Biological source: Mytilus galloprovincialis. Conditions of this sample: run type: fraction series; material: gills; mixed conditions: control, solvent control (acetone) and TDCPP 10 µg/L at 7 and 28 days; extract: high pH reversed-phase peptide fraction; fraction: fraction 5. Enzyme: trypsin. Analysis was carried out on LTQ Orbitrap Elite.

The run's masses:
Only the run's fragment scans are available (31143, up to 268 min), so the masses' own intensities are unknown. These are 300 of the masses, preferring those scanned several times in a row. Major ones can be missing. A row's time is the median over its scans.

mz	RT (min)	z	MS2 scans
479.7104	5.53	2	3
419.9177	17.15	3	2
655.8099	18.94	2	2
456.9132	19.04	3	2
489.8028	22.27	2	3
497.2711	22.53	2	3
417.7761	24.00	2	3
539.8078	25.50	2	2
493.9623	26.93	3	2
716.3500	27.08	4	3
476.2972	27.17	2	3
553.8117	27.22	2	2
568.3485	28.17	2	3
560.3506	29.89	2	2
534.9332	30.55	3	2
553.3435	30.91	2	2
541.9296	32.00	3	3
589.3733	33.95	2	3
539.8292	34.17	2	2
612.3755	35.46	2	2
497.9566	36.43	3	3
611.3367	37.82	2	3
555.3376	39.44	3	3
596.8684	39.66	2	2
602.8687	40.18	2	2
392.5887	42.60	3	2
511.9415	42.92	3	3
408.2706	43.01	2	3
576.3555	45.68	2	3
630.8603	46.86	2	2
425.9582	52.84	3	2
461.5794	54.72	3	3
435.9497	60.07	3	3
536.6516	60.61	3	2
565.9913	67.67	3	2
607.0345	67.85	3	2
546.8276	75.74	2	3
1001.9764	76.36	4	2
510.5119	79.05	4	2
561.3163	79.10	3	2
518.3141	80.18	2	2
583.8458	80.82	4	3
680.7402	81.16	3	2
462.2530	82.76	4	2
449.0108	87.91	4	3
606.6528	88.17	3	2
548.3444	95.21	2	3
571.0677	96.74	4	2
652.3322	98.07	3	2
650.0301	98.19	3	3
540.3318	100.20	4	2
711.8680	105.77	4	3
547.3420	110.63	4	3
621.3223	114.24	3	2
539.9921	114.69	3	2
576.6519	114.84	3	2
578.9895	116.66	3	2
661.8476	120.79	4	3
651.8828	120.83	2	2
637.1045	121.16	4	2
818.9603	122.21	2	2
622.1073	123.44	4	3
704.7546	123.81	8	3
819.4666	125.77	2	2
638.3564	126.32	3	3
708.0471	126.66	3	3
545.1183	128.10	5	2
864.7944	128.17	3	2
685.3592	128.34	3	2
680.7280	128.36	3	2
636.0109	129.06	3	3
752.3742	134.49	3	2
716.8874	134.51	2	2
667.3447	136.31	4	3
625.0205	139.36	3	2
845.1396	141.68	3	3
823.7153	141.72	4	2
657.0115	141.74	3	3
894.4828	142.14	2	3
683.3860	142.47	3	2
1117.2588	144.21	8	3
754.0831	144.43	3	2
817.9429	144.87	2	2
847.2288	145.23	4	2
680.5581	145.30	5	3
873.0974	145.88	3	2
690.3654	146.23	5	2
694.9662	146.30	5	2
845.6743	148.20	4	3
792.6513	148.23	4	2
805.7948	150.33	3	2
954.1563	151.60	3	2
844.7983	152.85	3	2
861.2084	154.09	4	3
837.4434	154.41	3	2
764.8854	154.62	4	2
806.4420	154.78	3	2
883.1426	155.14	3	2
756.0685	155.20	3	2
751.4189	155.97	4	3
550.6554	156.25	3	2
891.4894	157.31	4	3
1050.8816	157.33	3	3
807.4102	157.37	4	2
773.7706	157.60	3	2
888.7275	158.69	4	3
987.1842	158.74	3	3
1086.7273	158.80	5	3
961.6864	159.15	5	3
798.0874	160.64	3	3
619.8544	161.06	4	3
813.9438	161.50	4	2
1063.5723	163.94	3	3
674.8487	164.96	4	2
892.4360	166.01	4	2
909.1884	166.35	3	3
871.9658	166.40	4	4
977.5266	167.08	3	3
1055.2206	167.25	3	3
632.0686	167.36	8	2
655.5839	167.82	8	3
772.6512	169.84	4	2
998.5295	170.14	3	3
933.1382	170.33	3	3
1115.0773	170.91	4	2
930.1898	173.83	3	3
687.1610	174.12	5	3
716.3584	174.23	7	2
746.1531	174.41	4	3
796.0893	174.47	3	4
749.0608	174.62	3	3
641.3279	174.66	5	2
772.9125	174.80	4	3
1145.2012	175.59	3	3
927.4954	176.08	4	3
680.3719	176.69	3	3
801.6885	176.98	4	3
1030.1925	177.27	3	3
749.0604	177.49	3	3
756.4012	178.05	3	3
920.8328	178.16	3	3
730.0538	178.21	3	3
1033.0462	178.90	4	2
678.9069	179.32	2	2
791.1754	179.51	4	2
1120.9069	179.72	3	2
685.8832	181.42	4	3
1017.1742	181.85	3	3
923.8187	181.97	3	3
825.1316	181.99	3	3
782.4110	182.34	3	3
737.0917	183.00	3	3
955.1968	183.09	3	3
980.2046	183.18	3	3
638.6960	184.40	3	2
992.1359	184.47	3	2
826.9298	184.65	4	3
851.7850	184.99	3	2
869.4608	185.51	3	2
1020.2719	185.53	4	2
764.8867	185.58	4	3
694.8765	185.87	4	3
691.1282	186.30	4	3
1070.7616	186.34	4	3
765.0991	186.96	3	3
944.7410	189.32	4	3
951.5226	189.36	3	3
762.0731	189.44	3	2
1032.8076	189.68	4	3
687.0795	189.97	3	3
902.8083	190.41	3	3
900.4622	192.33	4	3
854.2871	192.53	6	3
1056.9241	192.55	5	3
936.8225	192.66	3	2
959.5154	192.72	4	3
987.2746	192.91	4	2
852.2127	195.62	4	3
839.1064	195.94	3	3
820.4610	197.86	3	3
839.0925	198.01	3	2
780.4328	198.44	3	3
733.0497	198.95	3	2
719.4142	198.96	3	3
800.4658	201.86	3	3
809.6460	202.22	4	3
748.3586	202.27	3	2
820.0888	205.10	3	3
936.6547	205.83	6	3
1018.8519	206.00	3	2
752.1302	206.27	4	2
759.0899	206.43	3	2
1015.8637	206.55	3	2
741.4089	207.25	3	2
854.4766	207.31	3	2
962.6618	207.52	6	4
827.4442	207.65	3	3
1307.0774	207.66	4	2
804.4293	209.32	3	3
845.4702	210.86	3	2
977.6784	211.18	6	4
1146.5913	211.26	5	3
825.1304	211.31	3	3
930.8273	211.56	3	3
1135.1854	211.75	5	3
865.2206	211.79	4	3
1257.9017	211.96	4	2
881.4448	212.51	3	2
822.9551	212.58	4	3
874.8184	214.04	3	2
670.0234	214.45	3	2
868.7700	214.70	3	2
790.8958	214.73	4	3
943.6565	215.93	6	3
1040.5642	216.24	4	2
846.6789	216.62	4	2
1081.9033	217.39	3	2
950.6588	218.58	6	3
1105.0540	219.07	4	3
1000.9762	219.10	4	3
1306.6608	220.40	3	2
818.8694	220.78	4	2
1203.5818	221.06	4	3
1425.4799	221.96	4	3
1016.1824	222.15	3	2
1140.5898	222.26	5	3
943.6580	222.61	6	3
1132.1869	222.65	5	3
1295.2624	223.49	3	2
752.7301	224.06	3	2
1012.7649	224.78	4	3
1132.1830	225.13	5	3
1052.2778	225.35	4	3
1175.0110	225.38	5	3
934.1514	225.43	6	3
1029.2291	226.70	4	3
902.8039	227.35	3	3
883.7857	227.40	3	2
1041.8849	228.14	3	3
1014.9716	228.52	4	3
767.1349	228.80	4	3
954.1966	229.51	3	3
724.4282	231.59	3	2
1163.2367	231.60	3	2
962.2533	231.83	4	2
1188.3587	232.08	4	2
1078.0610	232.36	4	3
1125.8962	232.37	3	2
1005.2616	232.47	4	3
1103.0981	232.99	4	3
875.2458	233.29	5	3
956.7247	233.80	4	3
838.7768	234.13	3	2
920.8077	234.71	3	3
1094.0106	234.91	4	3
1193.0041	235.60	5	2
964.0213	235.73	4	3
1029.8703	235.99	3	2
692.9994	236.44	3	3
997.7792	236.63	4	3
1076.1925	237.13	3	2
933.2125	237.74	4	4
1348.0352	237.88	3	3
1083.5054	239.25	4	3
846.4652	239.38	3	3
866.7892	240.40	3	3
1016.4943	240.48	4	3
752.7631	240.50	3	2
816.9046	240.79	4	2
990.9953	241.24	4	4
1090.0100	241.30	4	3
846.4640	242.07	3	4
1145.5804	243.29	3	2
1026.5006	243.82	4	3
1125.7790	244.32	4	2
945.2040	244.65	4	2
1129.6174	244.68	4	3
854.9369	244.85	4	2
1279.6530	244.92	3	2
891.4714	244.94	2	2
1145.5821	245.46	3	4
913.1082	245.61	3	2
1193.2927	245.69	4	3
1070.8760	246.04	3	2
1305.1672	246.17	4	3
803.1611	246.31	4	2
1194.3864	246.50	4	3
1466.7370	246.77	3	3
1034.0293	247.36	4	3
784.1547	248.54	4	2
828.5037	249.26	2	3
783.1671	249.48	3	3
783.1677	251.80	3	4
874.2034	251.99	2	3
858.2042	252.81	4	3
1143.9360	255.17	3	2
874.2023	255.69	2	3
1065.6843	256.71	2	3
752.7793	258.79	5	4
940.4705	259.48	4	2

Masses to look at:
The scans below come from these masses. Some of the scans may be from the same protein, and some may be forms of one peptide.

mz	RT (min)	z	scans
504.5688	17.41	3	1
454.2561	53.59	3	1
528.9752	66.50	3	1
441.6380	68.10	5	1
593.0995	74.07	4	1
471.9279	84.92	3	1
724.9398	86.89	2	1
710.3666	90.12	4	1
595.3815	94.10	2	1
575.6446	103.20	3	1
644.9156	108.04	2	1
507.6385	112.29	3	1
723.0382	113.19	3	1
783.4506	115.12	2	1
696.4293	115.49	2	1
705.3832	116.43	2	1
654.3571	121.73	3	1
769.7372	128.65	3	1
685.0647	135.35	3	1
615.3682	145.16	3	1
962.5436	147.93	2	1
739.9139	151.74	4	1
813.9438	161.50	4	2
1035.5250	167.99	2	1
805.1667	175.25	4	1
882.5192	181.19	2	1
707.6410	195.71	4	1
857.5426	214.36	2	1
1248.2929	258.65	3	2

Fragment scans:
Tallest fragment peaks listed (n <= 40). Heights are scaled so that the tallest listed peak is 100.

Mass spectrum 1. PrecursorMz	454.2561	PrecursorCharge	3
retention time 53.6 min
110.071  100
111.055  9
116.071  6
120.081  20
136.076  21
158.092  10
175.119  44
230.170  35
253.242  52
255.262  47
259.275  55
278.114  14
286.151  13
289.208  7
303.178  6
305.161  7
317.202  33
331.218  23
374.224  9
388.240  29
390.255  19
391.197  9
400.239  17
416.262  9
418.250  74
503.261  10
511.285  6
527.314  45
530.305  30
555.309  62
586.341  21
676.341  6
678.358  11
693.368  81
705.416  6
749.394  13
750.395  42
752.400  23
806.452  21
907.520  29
Suggested sequence: (+229.16)-STHIYNLQR
How sure: 0.99
Interpreted peaks:
H immonium	110.071
Y immonium	136.076
y1-17	158.092
y1	175.119
cleaved tag	230.170
int. YN	278.114
y2-17	286.151
a1	289.208
y2	303.178
b1	317.202
a2	390.255
int. IYN	391.197
b2-18	400.239
y3	416.262
b2	418.250
a3	527.314
y4	530.305
b3	555.309
y5-17	676.341
y5	693.368
y6	806.452

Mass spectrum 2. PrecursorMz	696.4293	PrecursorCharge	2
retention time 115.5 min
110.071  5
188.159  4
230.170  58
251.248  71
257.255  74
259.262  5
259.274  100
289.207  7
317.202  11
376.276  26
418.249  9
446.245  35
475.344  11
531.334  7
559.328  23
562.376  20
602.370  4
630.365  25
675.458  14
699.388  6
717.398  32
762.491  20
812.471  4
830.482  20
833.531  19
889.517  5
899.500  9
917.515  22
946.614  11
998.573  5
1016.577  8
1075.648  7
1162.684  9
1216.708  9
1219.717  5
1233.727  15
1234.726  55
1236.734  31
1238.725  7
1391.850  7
Suggested sequence: (+229.16)-SELASLSVK(+229.16)
How sure: 0.99
Interpreted peaks:
cleaved tag	230.170
a1	289.207
b1	317.202
y1	376.276
a2	418.249
b2	446.245
y2	475.344
a3	531.334
b3	559.328
y3	562.376
a4	602.370
b4	630.365
y4	675.458
b5-18	699.388
b5	717.398
y5	762.491
b6-18	812.471
b6	830.482
y6	833.531
a7	889.517
b7-18	899.500
b7	917.515
y7	946.614
b8-18	998.573
b8	1016.577
y8	1075.648
parent	1391.850

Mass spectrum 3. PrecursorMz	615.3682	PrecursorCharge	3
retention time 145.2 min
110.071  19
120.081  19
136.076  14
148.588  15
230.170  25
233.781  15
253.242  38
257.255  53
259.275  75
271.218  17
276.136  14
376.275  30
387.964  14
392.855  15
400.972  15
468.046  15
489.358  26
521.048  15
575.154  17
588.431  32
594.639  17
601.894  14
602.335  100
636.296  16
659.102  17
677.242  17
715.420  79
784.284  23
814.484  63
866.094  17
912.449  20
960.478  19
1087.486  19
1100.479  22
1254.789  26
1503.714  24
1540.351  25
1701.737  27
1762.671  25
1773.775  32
Suggested sequence: (+229.16)-GVTDLVQENAVLK(+229.16)
How sure: 0.99
Interpreted peaks:
cleaved tag	230.170
y1	376.275
y2	489.358
y3	588.431
b4	602.335
b5	715.420
b6	814.484

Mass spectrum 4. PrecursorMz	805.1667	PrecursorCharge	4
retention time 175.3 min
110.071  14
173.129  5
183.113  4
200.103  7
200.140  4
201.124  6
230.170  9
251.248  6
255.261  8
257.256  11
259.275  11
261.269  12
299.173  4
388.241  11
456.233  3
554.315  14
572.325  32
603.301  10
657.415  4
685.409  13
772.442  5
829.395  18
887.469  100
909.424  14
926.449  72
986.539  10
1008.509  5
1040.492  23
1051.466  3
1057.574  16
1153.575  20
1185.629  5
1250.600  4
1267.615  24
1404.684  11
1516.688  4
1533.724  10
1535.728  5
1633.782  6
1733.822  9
Suggested sequence: (+229.16)-GTPSLSDVAQVTVTVEHNLNPPEFGHSR
How sure: 0.99
Interpreted peaks:
H immonium	110.071
int. SL-28	173.129
int. SL-18	183.113
int. AQ	200.103
int. SL	201.124
cleaved tag	230.170
int. VAQ	299.173
b2	388.241
y4	456.233
b4-18	554.315
b4	572.325
y5	603.301
a5	657.415
b5	685.409
b6	772.442
y7	829.395
b7	887.469
y8-17	909.424
y8	926.449
b8	986.539
y18-17^2	1008.509
y9	1040.492
b9	1057.574
y10	1153.575
b10	1185.629
y11-17	1250.600
y11	1267.615
y12	1404.684
y13-17	1516.688
y13	1533.724

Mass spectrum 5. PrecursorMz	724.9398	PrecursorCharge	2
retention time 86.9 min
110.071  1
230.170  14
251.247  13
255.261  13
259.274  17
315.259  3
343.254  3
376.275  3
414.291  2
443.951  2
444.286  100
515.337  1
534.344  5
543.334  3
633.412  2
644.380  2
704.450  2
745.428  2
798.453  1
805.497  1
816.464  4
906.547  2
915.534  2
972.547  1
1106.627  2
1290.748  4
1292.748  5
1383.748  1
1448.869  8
Suggested sequence: (+229.16)-IAETTAVGTK(+229.16)
How sure: 0.99
Interpreted peaks:
cleaved tag	230.170
a1	315.259
b1	343.254
y1	376.275
b2	414.291
a3	515.337
y3	534.344
b3	543.334
y4	633.412
b4	644.380
y5	704.450
b5	745.428
b6-18	798.453
y6	805.497
b6	816.464
y7	906.547
b7	915.534
b8	972.547
y9	1106.627
parent	1448.869

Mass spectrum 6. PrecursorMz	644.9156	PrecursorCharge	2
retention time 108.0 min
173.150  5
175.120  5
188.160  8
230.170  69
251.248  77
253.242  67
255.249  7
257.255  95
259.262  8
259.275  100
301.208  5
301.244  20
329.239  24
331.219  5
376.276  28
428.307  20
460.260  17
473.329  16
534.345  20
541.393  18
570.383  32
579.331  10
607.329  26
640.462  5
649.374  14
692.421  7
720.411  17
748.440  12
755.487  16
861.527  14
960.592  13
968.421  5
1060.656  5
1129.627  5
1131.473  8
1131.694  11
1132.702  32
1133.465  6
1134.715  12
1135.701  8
Suggested sequence: (+229.16)-VVLVDGTK(+229.16)
How sure: 0.99
Interpreted peaks:
cleaved tag	230.170
a1	301.244
b1	329.239
y1	376.276
b2	428.307
y3	534.345
b3	541.393
b4	640.462
y4	649.374
y5	748.440
b5	755.487
y6	861.527
y7	960.592

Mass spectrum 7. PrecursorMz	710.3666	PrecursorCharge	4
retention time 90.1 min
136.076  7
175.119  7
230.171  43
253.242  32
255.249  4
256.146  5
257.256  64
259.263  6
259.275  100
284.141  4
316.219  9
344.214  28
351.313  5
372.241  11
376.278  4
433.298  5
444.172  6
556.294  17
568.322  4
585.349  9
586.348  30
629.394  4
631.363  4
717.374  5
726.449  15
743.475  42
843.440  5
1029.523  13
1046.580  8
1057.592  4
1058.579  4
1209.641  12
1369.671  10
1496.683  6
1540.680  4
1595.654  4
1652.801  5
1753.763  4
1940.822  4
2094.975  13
Suggested sequence: (+229.16)-NPDGSK(+229.16)EPWC(+57.02)YTSDPNK(+229.16)R
How sure: 0.99
Interpreted peaks:
Y immonium	136.076
y1	175.119
cleaved tag	230.171
a1	316.219
b1	344.214
y4^2	372.241
int. PWC(+57.02)	444.172
b3	556.294
y3-17	629.394
int. GSK(+229.16)E	631.363
y4-17	726.449
y4	743.475
int. PDGSK(+229.16)E	843.440
y7	1046.580
b6	1057.592
y8	1209.641
y9	1369.671
y11	1652.801

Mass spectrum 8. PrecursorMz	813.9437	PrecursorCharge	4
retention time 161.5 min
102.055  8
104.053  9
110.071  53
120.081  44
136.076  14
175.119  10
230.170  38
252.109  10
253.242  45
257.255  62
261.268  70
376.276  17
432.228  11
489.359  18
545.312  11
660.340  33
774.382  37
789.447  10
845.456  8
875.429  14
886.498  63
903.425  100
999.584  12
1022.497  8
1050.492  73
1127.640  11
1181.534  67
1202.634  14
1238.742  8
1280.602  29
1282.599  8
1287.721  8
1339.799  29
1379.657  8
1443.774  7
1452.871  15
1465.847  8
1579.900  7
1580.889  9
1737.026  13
Suggested sequence: (+229.16)-SDLDNEFMVVHNGIITNYK(+229.16)DIK(+229.16)
How sure: 0.99
Interpreted peaks:
E immonium	102.055
M immonium	104.053
H immonium	110.071
F immonium	120.081
Y immonium	136.076
cleaved tag	230.170
int. HN	252.109
y1	376.276
b2	432.228
y2	489.359
b3	545.312
b4	660.340
b5	774.382
a6	875.429
b6	903.425
a7	1022.497
b7	1050.492
b8	1181.534
y6	1238.742
b9	1280.602
y7	1339.799
b10	1379.657
y8	1452.871
y11	1737.026

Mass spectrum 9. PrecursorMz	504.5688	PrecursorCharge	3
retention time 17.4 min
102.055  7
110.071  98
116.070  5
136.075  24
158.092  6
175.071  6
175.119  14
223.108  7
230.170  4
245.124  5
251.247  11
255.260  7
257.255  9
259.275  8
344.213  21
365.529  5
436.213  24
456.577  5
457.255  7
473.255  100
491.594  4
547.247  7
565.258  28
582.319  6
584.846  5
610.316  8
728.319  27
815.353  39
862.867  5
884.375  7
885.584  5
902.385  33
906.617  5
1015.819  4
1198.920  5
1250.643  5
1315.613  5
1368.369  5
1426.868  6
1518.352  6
Suggested sequence: (+229.16)-NEHSSYESSSR
How sure: 0.99
Interpreted peaks:
E immonium	102.055
H immonium	110.071
Y immonium	136.075
y1-17	158.092
int. SS	175.071
y1	175.119
cleaved tag	230.170
y2-17	245.124
b1	344.213
y4	436.213
b2	473.255
y5-18	547.247
y5	565.258
a3	582.319
b3	610.316
y6	728.319
y7	815.353
y8-18	884.375
y8	902.385

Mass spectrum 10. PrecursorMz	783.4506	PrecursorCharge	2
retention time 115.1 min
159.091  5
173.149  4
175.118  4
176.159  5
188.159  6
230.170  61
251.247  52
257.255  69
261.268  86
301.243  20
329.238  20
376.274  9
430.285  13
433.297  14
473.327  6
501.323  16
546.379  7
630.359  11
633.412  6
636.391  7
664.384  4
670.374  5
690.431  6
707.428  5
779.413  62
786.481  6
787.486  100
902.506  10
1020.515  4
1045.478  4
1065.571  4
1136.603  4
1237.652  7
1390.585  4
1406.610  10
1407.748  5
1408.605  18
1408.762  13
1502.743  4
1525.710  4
Suggested sequence: (+229.16)-VTAYDPGSLGK(+229.16)
How sure: 0.99
Interpreted peaks:
cleaved tag	230.170
a1	301.243
b1	329.238
y1	376.274
b2	430.285
y2	433.297
a3	473.327
b3	501.323
y3	546.379
y4	633.412
a4	636.391
b4	664.384
y5	690.431
b5	779.413
y6	787.486
y7	902.506
b8	1020.515
y8	1065.571
y9	1136.603
y10	1237.652

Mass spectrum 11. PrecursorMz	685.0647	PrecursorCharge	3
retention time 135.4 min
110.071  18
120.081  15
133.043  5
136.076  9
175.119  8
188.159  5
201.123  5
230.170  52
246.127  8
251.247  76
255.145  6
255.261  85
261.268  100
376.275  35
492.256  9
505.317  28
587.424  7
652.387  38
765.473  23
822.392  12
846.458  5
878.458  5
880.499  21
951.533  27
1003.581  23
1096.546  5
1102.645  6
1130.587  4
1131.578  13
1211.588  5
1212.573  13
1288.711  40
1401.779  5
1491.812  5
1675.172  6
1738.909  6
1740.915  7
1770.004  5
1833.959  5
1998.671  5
Suggested sequence: (+229.16)-K(+229.16)AESEVADLFEK(+229.16)
How sure: 0.99
Interpreted peaks:
F immonium	120.081
cleaved tag	230.170
y1	376.275
y2	505.317
b1	587.424
y3	652.387
y4	765.473
y5	880.499
y6	951.533
b5	1003.581
b6	1102.645
b8	1288.711
b9	1401.779

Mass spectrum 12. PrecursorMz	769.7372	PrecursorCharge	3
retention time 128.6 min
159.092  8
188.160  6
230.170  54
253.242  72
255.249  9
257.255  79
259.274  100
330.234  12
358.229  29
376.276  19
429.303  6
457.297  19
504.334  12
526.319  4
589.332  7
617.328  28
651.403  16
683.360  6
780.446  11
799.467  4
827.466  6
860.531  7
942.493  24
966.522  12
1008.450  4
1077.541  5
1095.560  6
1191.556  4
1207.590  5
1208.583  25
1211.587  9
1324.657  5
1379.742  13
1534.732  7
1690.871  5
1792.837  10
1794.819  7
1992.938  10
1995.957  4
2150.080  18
Suggested sequence: (+229.16)-QVC(+57.02)PLDNREWEFQK(+229.16)
How sure: 0.99
Interpreted peaks:
W immonium	159.092
cleaved tag	230.170
a1	330.234
b1	358.229
y1	376.276
a2	429.303
b2	457.297
y2	504.334
a3	589.332
b3	617.328
y3	651.403
y8^2	683.360
y4	780.446
a5	799.467
b5	827.466
b6	942.493
y5	966.522
y6	1095.560
b9-17	1324.657
y11	1690.871

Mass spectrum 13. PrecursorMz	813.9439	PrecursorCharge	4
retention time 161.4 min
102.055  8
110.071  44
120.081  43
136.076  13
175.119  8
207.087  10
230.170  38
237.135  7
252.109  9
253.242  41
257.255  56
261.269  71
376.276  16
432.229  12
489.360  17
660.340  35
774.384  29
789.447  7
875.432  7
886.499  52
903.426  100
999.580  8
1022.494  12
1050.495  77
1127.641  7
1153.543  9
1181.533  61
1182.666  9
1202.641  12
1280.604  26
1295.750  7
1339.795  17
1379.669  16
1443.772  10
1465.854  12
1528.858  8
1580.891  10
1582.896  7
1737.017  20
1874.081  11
The same precursor as scan 8 and at about the same time. The peaks in common include scan 8's b7, b8, b9, b10, y1, y2, y7 and y11.
Suggested sequence: (+229.16)-SDLDNEFMVVHNGIITNYK(+229.16)DIK(+229.16)
How sure: 0.99
Interpreted peaks:
E immonium	102.055
H immonium	110.071
F immonium	120.081
Y immonium	136.076
cleaved tag	230.170
int. VH	237.135
int. HN	252.109
y1	376.276
b2	432.229
y2	489.360
b4	660.340
b5	774.384
a6	875.432
b6	903.426
a7	1022.494
b7	1050.495
a8	1153.543
b8	1181.533
b9	1280.604
y7	1339.795
b10	1379.669
y11	1737.017
y12	1874.081

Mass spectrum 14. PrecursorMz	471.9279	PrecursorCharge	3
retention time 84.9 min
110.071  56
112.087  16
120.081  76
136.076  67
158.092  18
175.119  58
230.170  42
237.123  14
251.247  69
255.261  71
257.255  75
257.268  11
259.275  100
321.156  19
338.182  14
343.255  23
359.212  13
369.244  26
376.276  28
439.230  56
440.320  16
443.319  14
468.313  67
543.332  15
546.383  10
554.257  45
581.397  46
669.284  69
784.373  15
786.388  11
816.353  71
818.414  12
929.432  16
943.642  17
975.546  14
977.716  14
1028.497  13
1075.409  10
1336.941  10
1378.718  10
Suggested sequence: (+229.16)-RVIFDDTYR
How sure: 0.99
Interpreted peaks:
R-17 immonium	112.087
F immonium	120.081
Y immonium	136.076
y1-17	158.092
y1	175.119
cleaved tag	230.170
y2-17	321.156
y2	338.182
y3	439.230
b2-17	468.313
y4	554.257
b3-17	581.397
y5	669.284
y6	816.353
y7	929.432
b6	975.546
y8	1028.497

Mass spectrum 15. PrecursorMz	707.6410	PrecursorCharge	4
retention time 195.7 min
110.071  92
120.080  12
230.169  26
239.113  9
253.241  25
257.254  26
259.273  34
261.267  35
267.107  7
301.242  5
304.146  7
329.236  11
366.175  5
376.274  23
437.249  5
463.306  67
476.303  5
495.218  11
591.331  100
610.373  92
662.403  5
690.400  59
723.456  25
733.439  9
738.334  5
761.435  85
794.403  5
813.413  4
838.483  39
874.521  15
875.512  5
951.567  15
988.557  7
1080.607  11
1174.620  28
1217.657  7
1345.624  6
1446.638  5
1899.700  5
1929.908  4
Suggested sequence: (+229.16)-VFDVALNGEHTVVHELDIFSK(+229.16)
How sure: 0.99
Interpreted peaks:
H immonium	110.071
F immonium	120.080
cleaved tag	230.169
int. HT	239.113
int. EH	267.107
a1	301.242
b1	329.236
int. VHE	366.175
y1	376.274
int. HTVV	437.249
y2	463.306
b2	476.303
int. HELD	495.218
b3	591.331
y3	610.373
a4	662.403
b4	690.400
y4	723.456
a5	733.439
b5	761.435
y5	838.483
b6	874.521
y6	951.567
b7	988.557
y7	1080.607
b9	1174.620
y8	1217.657

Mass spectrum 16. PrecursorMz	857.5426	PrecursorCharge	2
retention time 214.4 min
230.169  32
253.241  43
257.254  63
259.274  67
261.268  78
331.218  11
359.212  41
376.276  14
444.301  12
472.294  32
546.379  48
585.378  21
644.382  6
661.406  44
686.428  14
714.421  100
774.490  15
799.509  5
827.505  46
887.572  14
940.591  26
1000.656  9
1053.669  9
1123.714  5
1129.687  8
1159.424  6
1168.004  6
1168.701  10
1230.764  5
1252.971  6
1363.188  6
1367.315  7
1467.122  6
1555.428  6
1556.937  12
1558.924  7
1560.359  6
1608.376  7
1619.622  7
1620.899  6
Suggested sequence: (+229.16)-EILEILIN(+0.98)GLK(+229.16)
How sure: 0.99
Interpreted peaks:
cleaved tag	230.169
a1	331.218
b1	359.212
y1	376.276
a2	444.301
b2	472.294
y3	546.379
b3	585.378
y4-17	644.382
y4	661.406
a4	686.428
b4	714.421
y5	774.490
a5	799.509
b5	827.505
y6	887.572
b6	940.591
y7	1000.656
b7	1053.669
b8	1168.701

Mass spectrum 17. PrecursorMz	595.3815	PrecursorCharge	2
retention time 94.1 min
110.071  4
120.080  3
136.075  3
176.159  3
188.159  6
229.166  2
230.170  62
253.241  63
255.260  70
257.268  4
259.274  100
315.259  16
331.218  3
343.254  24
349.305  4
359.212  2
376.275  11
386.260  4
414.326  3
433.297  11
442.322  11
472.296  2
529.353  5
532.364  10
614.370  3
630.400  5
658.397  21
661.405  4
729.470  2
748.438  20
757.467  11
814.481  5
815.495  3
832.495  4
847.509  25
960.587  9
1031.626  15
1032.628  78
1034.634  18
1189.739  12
Suggested sequence: (+229.16)-LVSEVGK(+229.16)
How sure: 0.90
Interpreted peaks:
cleaved tag	230.170
a1	315.259
b1	343.254
y1	376.275
a2	414.326
y2	433.297
b2	442.322
b3	529.353
y3	532.364
a4	630.400
b4	658.397
y4	661.405
a5	729.470
y5	748.438
b5	757.467
b6	814.481
y6	847.509

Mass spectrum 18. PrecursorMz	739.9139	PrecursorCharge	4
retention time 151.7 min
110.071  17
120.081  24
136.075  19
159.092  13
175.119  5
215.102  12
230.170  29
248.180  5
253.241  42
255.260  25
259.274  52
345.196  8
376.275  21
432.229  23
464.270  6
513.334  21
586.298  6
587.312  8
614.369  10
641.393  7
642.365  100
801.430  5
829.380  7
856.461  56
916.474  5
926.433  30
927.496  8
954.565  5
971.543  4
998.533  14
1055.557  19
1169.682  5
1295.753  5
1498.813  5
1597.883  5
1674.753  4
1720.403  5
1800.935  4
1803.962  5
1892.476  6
Suggested sequence: (+229.16)-DSPLVDAAGFVDVDK(+229.16)NTLQHK(+229.16)
How sure: 0.99
Interpreted peaks:
H immonium	110.071
F immonium	120.081
int. VD	215.102
cleaved tag	230.170
b1	345.196
y1	376.275
b2	432.229
y2	513.334
a4	614.369
y3	641.393
b4	642.365
b6	856.461
b7	927.496
y13-17^2	971.543
b8	998.533
b9	1055.557

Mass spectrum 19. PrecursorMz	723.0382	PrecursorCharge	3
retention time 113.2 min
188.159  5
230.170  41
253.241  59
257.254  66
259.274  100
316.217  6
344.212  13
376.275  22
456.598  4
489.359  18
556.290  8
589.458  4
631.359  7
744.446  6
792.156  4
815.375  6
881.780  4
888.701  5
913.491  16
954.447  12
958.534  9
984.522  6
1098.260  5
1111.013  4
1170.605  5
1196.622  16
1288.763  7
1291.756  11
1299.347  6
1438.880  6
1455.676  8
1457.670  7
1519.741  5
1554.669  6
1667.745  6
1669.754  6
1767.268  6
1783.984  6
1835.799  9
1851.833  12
Suggested sequence: (+229.16)-NPDGSDRPWC(+57.02)YTIK(+229.16)
How sure: 0.99
Interpreted peaks:
cleaved tag	230.170
a1	316.217
b1	344.212
y1	376.275
y2	489.359
b3	556.290
b6	815.375
y5	913.491
b7-17	954.447
y7	1196.622

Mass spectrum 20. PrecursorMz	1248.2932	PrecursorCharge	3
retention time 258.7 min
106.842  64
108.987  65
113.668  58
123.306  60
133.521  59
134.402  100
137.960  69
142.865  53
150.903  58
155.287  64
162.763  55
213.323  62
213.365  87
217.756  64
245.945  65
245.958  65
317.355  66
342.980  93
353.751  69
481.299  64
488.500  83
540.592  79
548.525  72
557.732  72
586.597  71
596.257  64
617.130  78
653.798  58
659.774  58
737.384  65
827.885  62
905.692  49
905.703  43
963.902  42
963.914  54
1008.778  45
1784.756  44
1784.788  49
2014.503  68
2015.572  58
Suggested sequence: no confident match

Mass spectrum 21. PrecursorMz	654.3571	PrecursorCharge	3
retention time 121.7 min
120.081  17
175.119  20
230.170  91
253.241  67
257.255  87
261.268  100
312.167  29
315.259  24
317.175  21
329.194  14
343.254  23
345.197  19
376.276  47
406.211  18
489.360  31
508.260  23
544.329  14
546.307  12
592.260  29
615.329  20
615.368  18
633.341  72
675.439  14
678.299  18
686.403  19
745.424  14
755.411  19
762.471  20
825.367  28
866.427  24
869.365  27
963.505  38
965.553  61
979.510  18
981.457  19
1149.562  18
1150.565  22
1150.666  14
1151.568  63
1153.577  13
Suggested sequence: (+229.16)-QSTSPPAETASWLK(+229.16)
How sure: 0.85
Interpreted peaks:
cleaved tag	230.170
y1	376.276
y2	489.360
b3	546.307
b4-18	615.329
b4	633.341
y3	675.439
y4	762.471

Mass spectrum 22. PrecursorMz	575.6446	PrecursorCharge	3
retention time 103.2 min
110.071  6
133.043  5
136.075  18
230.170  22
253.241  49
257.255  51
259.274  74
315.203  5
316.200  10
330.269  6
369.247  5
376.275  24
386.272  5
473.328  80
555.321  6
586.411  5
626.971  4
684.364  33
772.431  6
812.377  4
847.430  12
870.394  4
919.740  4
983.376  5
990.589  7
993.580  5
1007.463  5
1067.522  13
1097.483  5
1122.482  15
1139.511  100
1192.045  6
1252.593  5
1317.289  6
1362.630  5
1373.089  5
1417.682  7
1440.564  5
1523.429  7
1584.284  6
Suggested sequence: (+229.16)-RWEYC(+57.02)DIPK(+229.16)
How sure: 0.98
Interpreted peaks:
C(cam) immonium	133.043
Y immonium	136.075
cleaved tag	230.170
y1	376.275
b1	386.272
y2	473.328
b2-17	555.321
y3	586.411
b3-17	684.364
b4-17	847.430
b5-17	1007.463
b6-17	1122.482
b6	1139.511
b7	1252.593

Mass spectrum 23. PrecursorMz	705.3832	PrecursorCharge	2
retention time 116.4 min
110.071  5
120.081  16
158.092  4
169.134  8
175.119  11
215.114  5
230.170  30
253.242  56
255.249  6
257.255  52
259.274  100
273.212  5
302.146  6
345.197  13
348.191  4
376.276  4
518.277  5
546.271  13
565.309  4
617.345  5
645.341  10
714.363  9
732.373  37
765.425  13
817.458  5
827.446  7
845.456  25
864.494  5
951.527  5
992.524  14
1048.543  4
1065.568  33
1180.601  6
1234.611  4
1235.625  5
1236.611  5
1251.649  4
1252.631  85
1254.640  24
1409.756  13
Suggested sequence: (+229.16)-DNSVSIFVSGR
How sure: 0.99
Interpreted peaks:
F immonium	120.081
y1-17	158.092
y1	175.119
y2-17	215.114
cleaved tag	230.170
y3-17	302.146
b1	345.197
int. SIF	348.191
a3	518.277
b3	546.271
y5	565.309
a4	617.345
b4	645.341
b5-18	714.363
b5	732.373
y7	765.425
a6	817.458
b6-18	827.446
b6	845.456
y8	864.494
y9	951.527
b7	992.524
y10-17	1048.543
y10	1065.568
parent	1409.756

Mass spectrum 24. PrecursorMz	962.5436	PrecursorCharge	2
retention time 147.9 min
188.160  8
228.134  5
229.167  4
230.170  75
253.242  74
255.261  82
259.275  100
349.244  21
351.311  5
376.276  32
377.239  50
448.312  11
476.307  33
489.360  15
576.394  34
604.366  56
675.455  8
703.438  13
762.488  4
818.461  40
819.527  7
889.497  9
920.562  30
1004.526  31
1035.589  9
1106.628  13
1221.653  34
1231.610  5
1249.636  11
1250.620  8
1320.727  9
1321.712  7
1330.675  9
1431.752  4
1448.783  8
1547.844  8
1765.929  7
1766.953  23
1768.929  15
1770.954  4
Suggested sequence: (+229.16)-FVQVDADTGSVSLK(+229.16)
How sure: 0.99
Interpreted peaks:
int. VQ	228.134
cleaved tag	230.170
a1	349.244
y1	376.276
b1	377.239
a2	448.312
b2	476.307
y2	489.360
y3	576.394
b3	604.366
y4	675.455
b4	703.438
y5	762.488
b5	818.461
b6	889.497
y7	920.562
b7	1004.526
y8	1035.589
y9	1106.628
y10	1221.653
b10-18	1231.610
b10	1249.636
y11	1320.727
b11-18	1330.675
y12-17	1431.752
y12	1448.783
y13	1547.844

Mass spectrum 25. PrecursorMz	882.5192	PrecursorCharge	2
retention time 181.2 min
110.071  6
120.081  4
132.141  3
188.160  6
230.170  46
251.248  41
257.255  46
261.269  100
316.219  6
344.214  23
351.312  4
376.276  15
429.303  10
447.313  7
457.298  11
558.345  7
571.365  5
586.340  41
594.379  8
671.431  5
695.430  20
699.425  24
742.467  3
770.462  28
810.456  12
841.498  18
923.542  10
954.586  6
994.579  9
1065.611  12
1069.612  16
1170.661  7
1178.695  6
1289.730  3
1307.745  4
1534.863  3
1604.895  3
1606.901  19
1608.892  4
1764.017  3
Suggested sequence: (+229.16)-NLELAALDTFAK(+229.16)
How sure: 0.99
Interpreted peaks:
F immonium	120.081
cleaved tag	230.170
a1	316.219
b1	344.214
y1	376.276
a2	429.303
y2	447.313
b2	457.298
a3	558.345
b3	586.340
y3	594.379
a4	671.431
y4	695.430
b4	699.425
a5	742.467
b5	770.462
y5	810.456
b6	841.498
y6	923.542
b7	954.586
y7	994.579
y8	1065.611
b8	1069.612
b9	1170.661
y9	1178.695
y10-18	1289.730
y10	1307.745

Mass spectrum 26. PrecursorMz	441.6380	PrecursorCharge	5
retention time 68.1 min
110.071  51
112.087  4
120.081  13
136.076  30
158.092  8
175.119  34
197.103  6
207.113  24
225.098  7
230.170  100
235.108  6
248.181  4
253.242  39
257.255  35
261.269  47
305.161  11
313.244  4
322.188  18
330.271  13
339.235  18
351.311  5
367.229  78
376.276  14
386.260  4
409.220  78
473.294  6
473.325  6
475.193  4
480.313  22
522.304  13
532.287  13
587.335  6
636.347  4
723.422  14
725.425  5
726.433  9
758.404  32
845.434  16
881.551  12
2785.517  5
Suggested sequence: (+229.16)-HIYDSHK(+229.16)DNNISFR
How sure: 0.99
Interpreted peaks:
H immonium	110.071
R-17 immonium	112.087
F immonium	120.081
Y immonium	136.076
y1-17	158.092
y1	175.119
int. SH-28	197.103
int. SF-28	207.113
int. SH	225.098
cleaved tag	230.170
int. SF	235.108
y2-17	305.161
y2	322.188
a1	339.235
b1	367.229
y3	409.220
int. K(+229.16)D	473.294
b2	480.313
y4	522.304
int. K(+229.16)DN	587.335
y5	636.347
b4	758.404
b5	845.434

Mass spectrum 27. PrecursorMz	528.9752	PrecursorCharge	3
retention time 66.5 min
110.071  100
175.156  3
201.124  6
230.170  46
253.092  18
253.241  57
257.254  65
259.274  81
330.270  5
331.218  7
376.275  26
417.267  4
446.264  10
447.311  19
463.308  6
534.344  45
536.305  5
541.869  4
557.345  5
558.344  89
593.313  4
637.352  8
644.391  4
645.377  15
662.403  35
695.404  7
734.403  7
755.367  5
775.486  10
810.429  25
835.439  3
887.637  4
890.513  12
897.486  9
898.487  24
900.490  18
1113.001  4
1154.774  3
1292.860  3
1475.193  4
Suggested sequence: (+229.16)-TNIHDIQSAK(+229.16)
How sure: 0.99
Interpreted peaks:
H immonium	110.071
cleaved tag	230.170
int. HD	253.092
b1	331.218
y1	376.275
a2	417.267
y2	447.311
y3	534.344
b3	558.344
y4-18	644.391
y4-17	645.377
y4	662.403
b4	695.404
y5	775.486
b5	810.429
y6	890.513

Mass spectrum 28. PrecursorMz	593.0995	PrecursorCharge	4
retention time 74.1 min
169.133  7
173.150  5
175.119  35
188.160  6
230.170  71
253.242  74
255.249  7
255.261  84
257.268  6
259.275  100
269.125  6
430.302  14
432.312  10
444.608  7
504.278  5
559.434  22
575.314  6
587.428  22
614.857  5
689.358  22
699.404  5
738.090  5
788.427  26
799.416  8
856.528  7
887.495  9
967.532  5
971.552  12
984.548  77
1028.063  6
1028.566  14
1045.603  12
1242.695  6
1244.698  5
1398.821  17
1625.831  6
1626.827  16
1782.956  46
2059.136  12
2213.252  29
Suggested sequence: (+229.16)-K(+229.16)PGDDGK(+229.16)PVVNATVER
How sure: 0.99
Interpreted peaks:
y1	175.119
cleaved tag	230.170
y4	504.278
a1	559.434
y5	575.314
b1	587.428
y6	689.358
y7	788.427
int. PGDDGK(+229.16)	799.416
b4	856.528
y8	887.495
b5	971.552
y9	984.548
y11	1398.821
y15	1782.956

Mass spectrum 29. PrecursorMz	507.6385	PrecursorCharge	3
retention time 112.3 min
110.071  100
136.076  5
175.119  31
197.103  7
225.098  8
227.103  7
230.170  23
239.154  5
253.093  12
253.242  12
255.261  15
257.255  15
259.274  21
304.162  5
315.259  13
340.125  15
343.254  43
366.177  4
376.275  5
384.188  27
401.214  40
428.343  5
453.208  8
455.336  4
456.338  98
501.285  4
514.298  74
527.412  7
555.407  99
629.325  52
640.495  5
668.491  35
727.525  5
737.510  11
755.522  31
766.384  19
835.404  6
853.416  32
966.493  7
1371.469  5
Suggested sequence: (+229.16)-ILVISHDIPER
How sure: 0.99
Interpreted peaks:
H immonium	110.071
y1	175.119
int. SH-28	197.103
int. SH	225.098
int. PE	227.103
cleaved tag	230.170
int. HD	253.093
y2	304.162
a1	315.259
int. SHD	340.125
b1	343.254
int. HDI	366.177
y3-17	384.188
y3	401.214
a2	428.343
int. ISHD	453.208
b2	456.338
y4	514.298
a3	527.412
b3	555.407
y5	629.325
a4	640.495
b4	668.491
a5	727.525
b5-18	737.510
b5	755.522
y6	766.384
y7-18	835.404
y7	853.416
y8	966.493

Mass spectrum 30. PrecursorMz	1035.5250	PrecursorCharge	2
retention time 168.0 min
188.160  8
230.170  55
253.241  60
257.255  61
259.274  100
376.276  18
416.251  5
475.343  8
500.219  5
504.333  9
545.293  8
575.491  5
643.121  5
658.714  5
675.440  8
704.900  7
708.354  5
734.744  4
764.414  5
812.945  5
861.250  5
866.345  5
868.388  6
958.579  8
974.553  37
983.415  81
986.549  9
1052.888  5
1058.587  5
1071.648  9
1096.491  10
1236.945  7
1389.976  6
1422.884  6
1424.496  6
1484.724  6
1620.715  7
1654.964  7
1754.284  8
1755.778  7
Suggested sequence: (+229.16)-WEYC(+57.02)DIPLC(+57.02)EVK(+229.16)
How sure: 0.99
Interpreted peaks:
cleaved tag	230.170
y1	376.276
b1	416.251
y2	475.343
int. PLC(+57.02)E	500.219
b2	545.293
b3	708.354
y4	764.414
b4	868.388
y6	974.553
b5	983.415
b6	1096.491

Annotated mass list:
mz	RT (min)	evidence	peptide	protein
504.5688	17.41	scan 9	(+229.16)-NEHSSYESSSR	Coiled-coil domain-containing protein 170 (A0A8B6BSQ3)
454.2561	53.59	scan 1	(+229.16)-STHIYNLQR	Coiled-coil domain-containing protein 170 (A0A8B6BSQ3)
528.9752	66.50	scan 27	(+229.16)-TNIHDIQSAK(+229.16)	Coiled-coil domain-containing protein 170 (A0A8B6BSQ3)
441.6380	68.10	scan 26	(+229.16)-HIYDSHK(+229.16)DNNISFR	glutamine--fructose-6-phosphate transaminase (isomerizing) (A0A8B6ETS8)
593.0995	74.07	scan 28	(+229.16)-K(+229.16)PGDDGK(+229.16)PVVNATVER	Microsomal glutathione S-transferase 1 (A0A8B6DP64)
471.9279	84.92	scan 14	(+229.16)-RVIFDDTYR	Coiled-coil domain-containing protein 170 (A0A8B6BSQ3)
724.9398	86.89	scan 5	(+229.16)-IAETTAVGTK(+229.16)	Protocadherin Fat 4 (A0A8B6C553)
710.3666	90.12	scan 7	(+229.16)-NPDGSK(+229.16)EPWC(+57.02)YTSDPNK(+229.16)R	Uncharacterized protein (A0A8B6ERS9)
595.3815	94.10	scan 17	(+229.16)-LVSEVGK(+229.16)	Coiled-coil domain-containing protein 170 (A0A8B6BSQ3)
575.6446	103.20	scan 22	(+229.16)-RWEYC(+57.02)DIPK(+229.16)	Uncharacterized protein (A0A8B6ERS9)
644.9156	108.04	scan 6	(+229.16)-VVLVDGTK(+229.16)	Uncharacterized protein (A0A8B6ERS9)
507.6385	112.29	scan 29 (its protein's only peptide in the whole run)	(+229.16)-ILVISHDIPER	Uncharacterized protein (A0A8B6GID5) (rests on one peptide)
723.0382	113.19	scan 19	(+229.16)-NPDGSDRPWC(+57.02)YTIK(+229.16)	Uncharacterized protein (A0A8B6ERS9)
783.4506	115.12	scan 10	(+229.16)-VTAYDPGSLGK(+229.16)	Protocadherin Fat 4 (A0A8B6C553)
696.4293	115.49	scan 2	(+229.16)-SELASLSVK(+229.16)	Coiled-coil domain-containing protein 170 (A0A8B6BSQ3)
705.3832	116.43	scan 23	(+229.16)-DNSVSIFVSGR	a variant or close relative of Uncharacterized protein (A0A8B6ERS9)
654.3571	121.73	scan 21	(+229.16)-QSTSPPAETASWLK(+229.16)	Reticulon-like protein (A0A8B6EAE0)
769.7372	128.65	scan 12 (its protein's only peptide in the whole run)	(+229.16)-QVC(+57.02)PLDNREWEFQK(+229.16)	RING-box protein 1 (A0A8B6C7I9) (rests on one peptide)
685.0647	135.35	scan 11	(+229.16)-K(+229.16)AESEVADLFEK(+229.16)	Coiled-coil domain-containing protein 170 (A0A8B6BSQ3)
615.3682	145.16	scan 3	(+229.16)-GVTDLVQENAVLK(+229.16)	Coiled-coil domain-containing protein 170 (A0A8B6BSQ3)
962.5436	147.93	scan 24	(+229.16)-FVQVDADTGSVSLK(+229.16)	Protocadherin Fat 4 (A0A8B6C553)
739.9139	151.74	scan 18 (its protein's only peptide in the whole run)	(+229.16)-DSPLVDAAGFVDVDK(+229.16)NTLQHK(+229.16)	Sulfide:quinone oxidoreductase, mitochondrial (A0A8B6H7H1) (rests on one peptide)
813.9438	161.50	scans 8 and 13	(+229.16)-SDLDNEFMVVHNGIITNYK(+229.16)DIK(+229.16)	glutamine--fructose-6-phosphate transaminase (isomerizing) (A0A8B6ETS8)
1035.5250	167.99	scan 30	(+229.16)-WEYC(+57.02)DIPLC(+57.02)EVK(+229.16)	a variant or close relative of Uncharacterized protein (A0A8B6ERS9)
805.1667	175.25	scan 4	(+229.16)-GTPSLSDVAQVTVTVEHNLNPPEFGHSR	Protocadherin Fat 4 (A0A8B6C553)
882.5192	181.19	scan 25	(+229.16)-NLELAALDTFAK(+229.16)	Uncharacterized protein (A0A8B6ERS9)
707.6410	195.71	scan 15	(+229.16)-VFDVALNGEHTVVHELDIFSK(+229.16)	DNA endonuclease RBBP8 (A0A8B6EYW9)
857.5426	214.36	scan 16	(+229.16)-EILEILIN(+0.98)GLK(+229.16)	glutamine--fructose-6-phosphate transaminase (isomerizing) (A0A8B6ETS8)
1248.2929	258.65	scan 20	unlabelled	-

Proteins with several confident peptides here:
- Scans 1, 2, 3, 9, 11, 14, 17 and 27: 8 peptides of Coiled-coil domain-containing protein 170 (MGAL_10B083858, A0A8B6BSQ3). These scans cover residues 27-35, 150-158, 300-312, 339-345, 415-424, 501-512, 585-593 and 711-721 of its 861 residues.
- Scans 4, 5, 10 and 24: 4 peptides of Protocadherin Fat 4 (MGAL_10B050667, A0A8B6C553). These scans cover residues 298-311, 447-474, 480-489 and 1267-1277 of its 2999 residues.
- Scans 6, 7, 19, 22, 23, 25 and 30: 7 peptides of Uncharacterized protein (MGAL_10B020862, A0A8B6ERS9) or of its close relatives.
- Scans 8, 13, 16 and 26: 3 peptides of glutamine--fructose-6-phosphate transaminase (isomerizing) (MGAL_10B057027, A0A8B6ETS8). These scans cover residues 26-36, 117-138 and 163-176 of its 207 residues.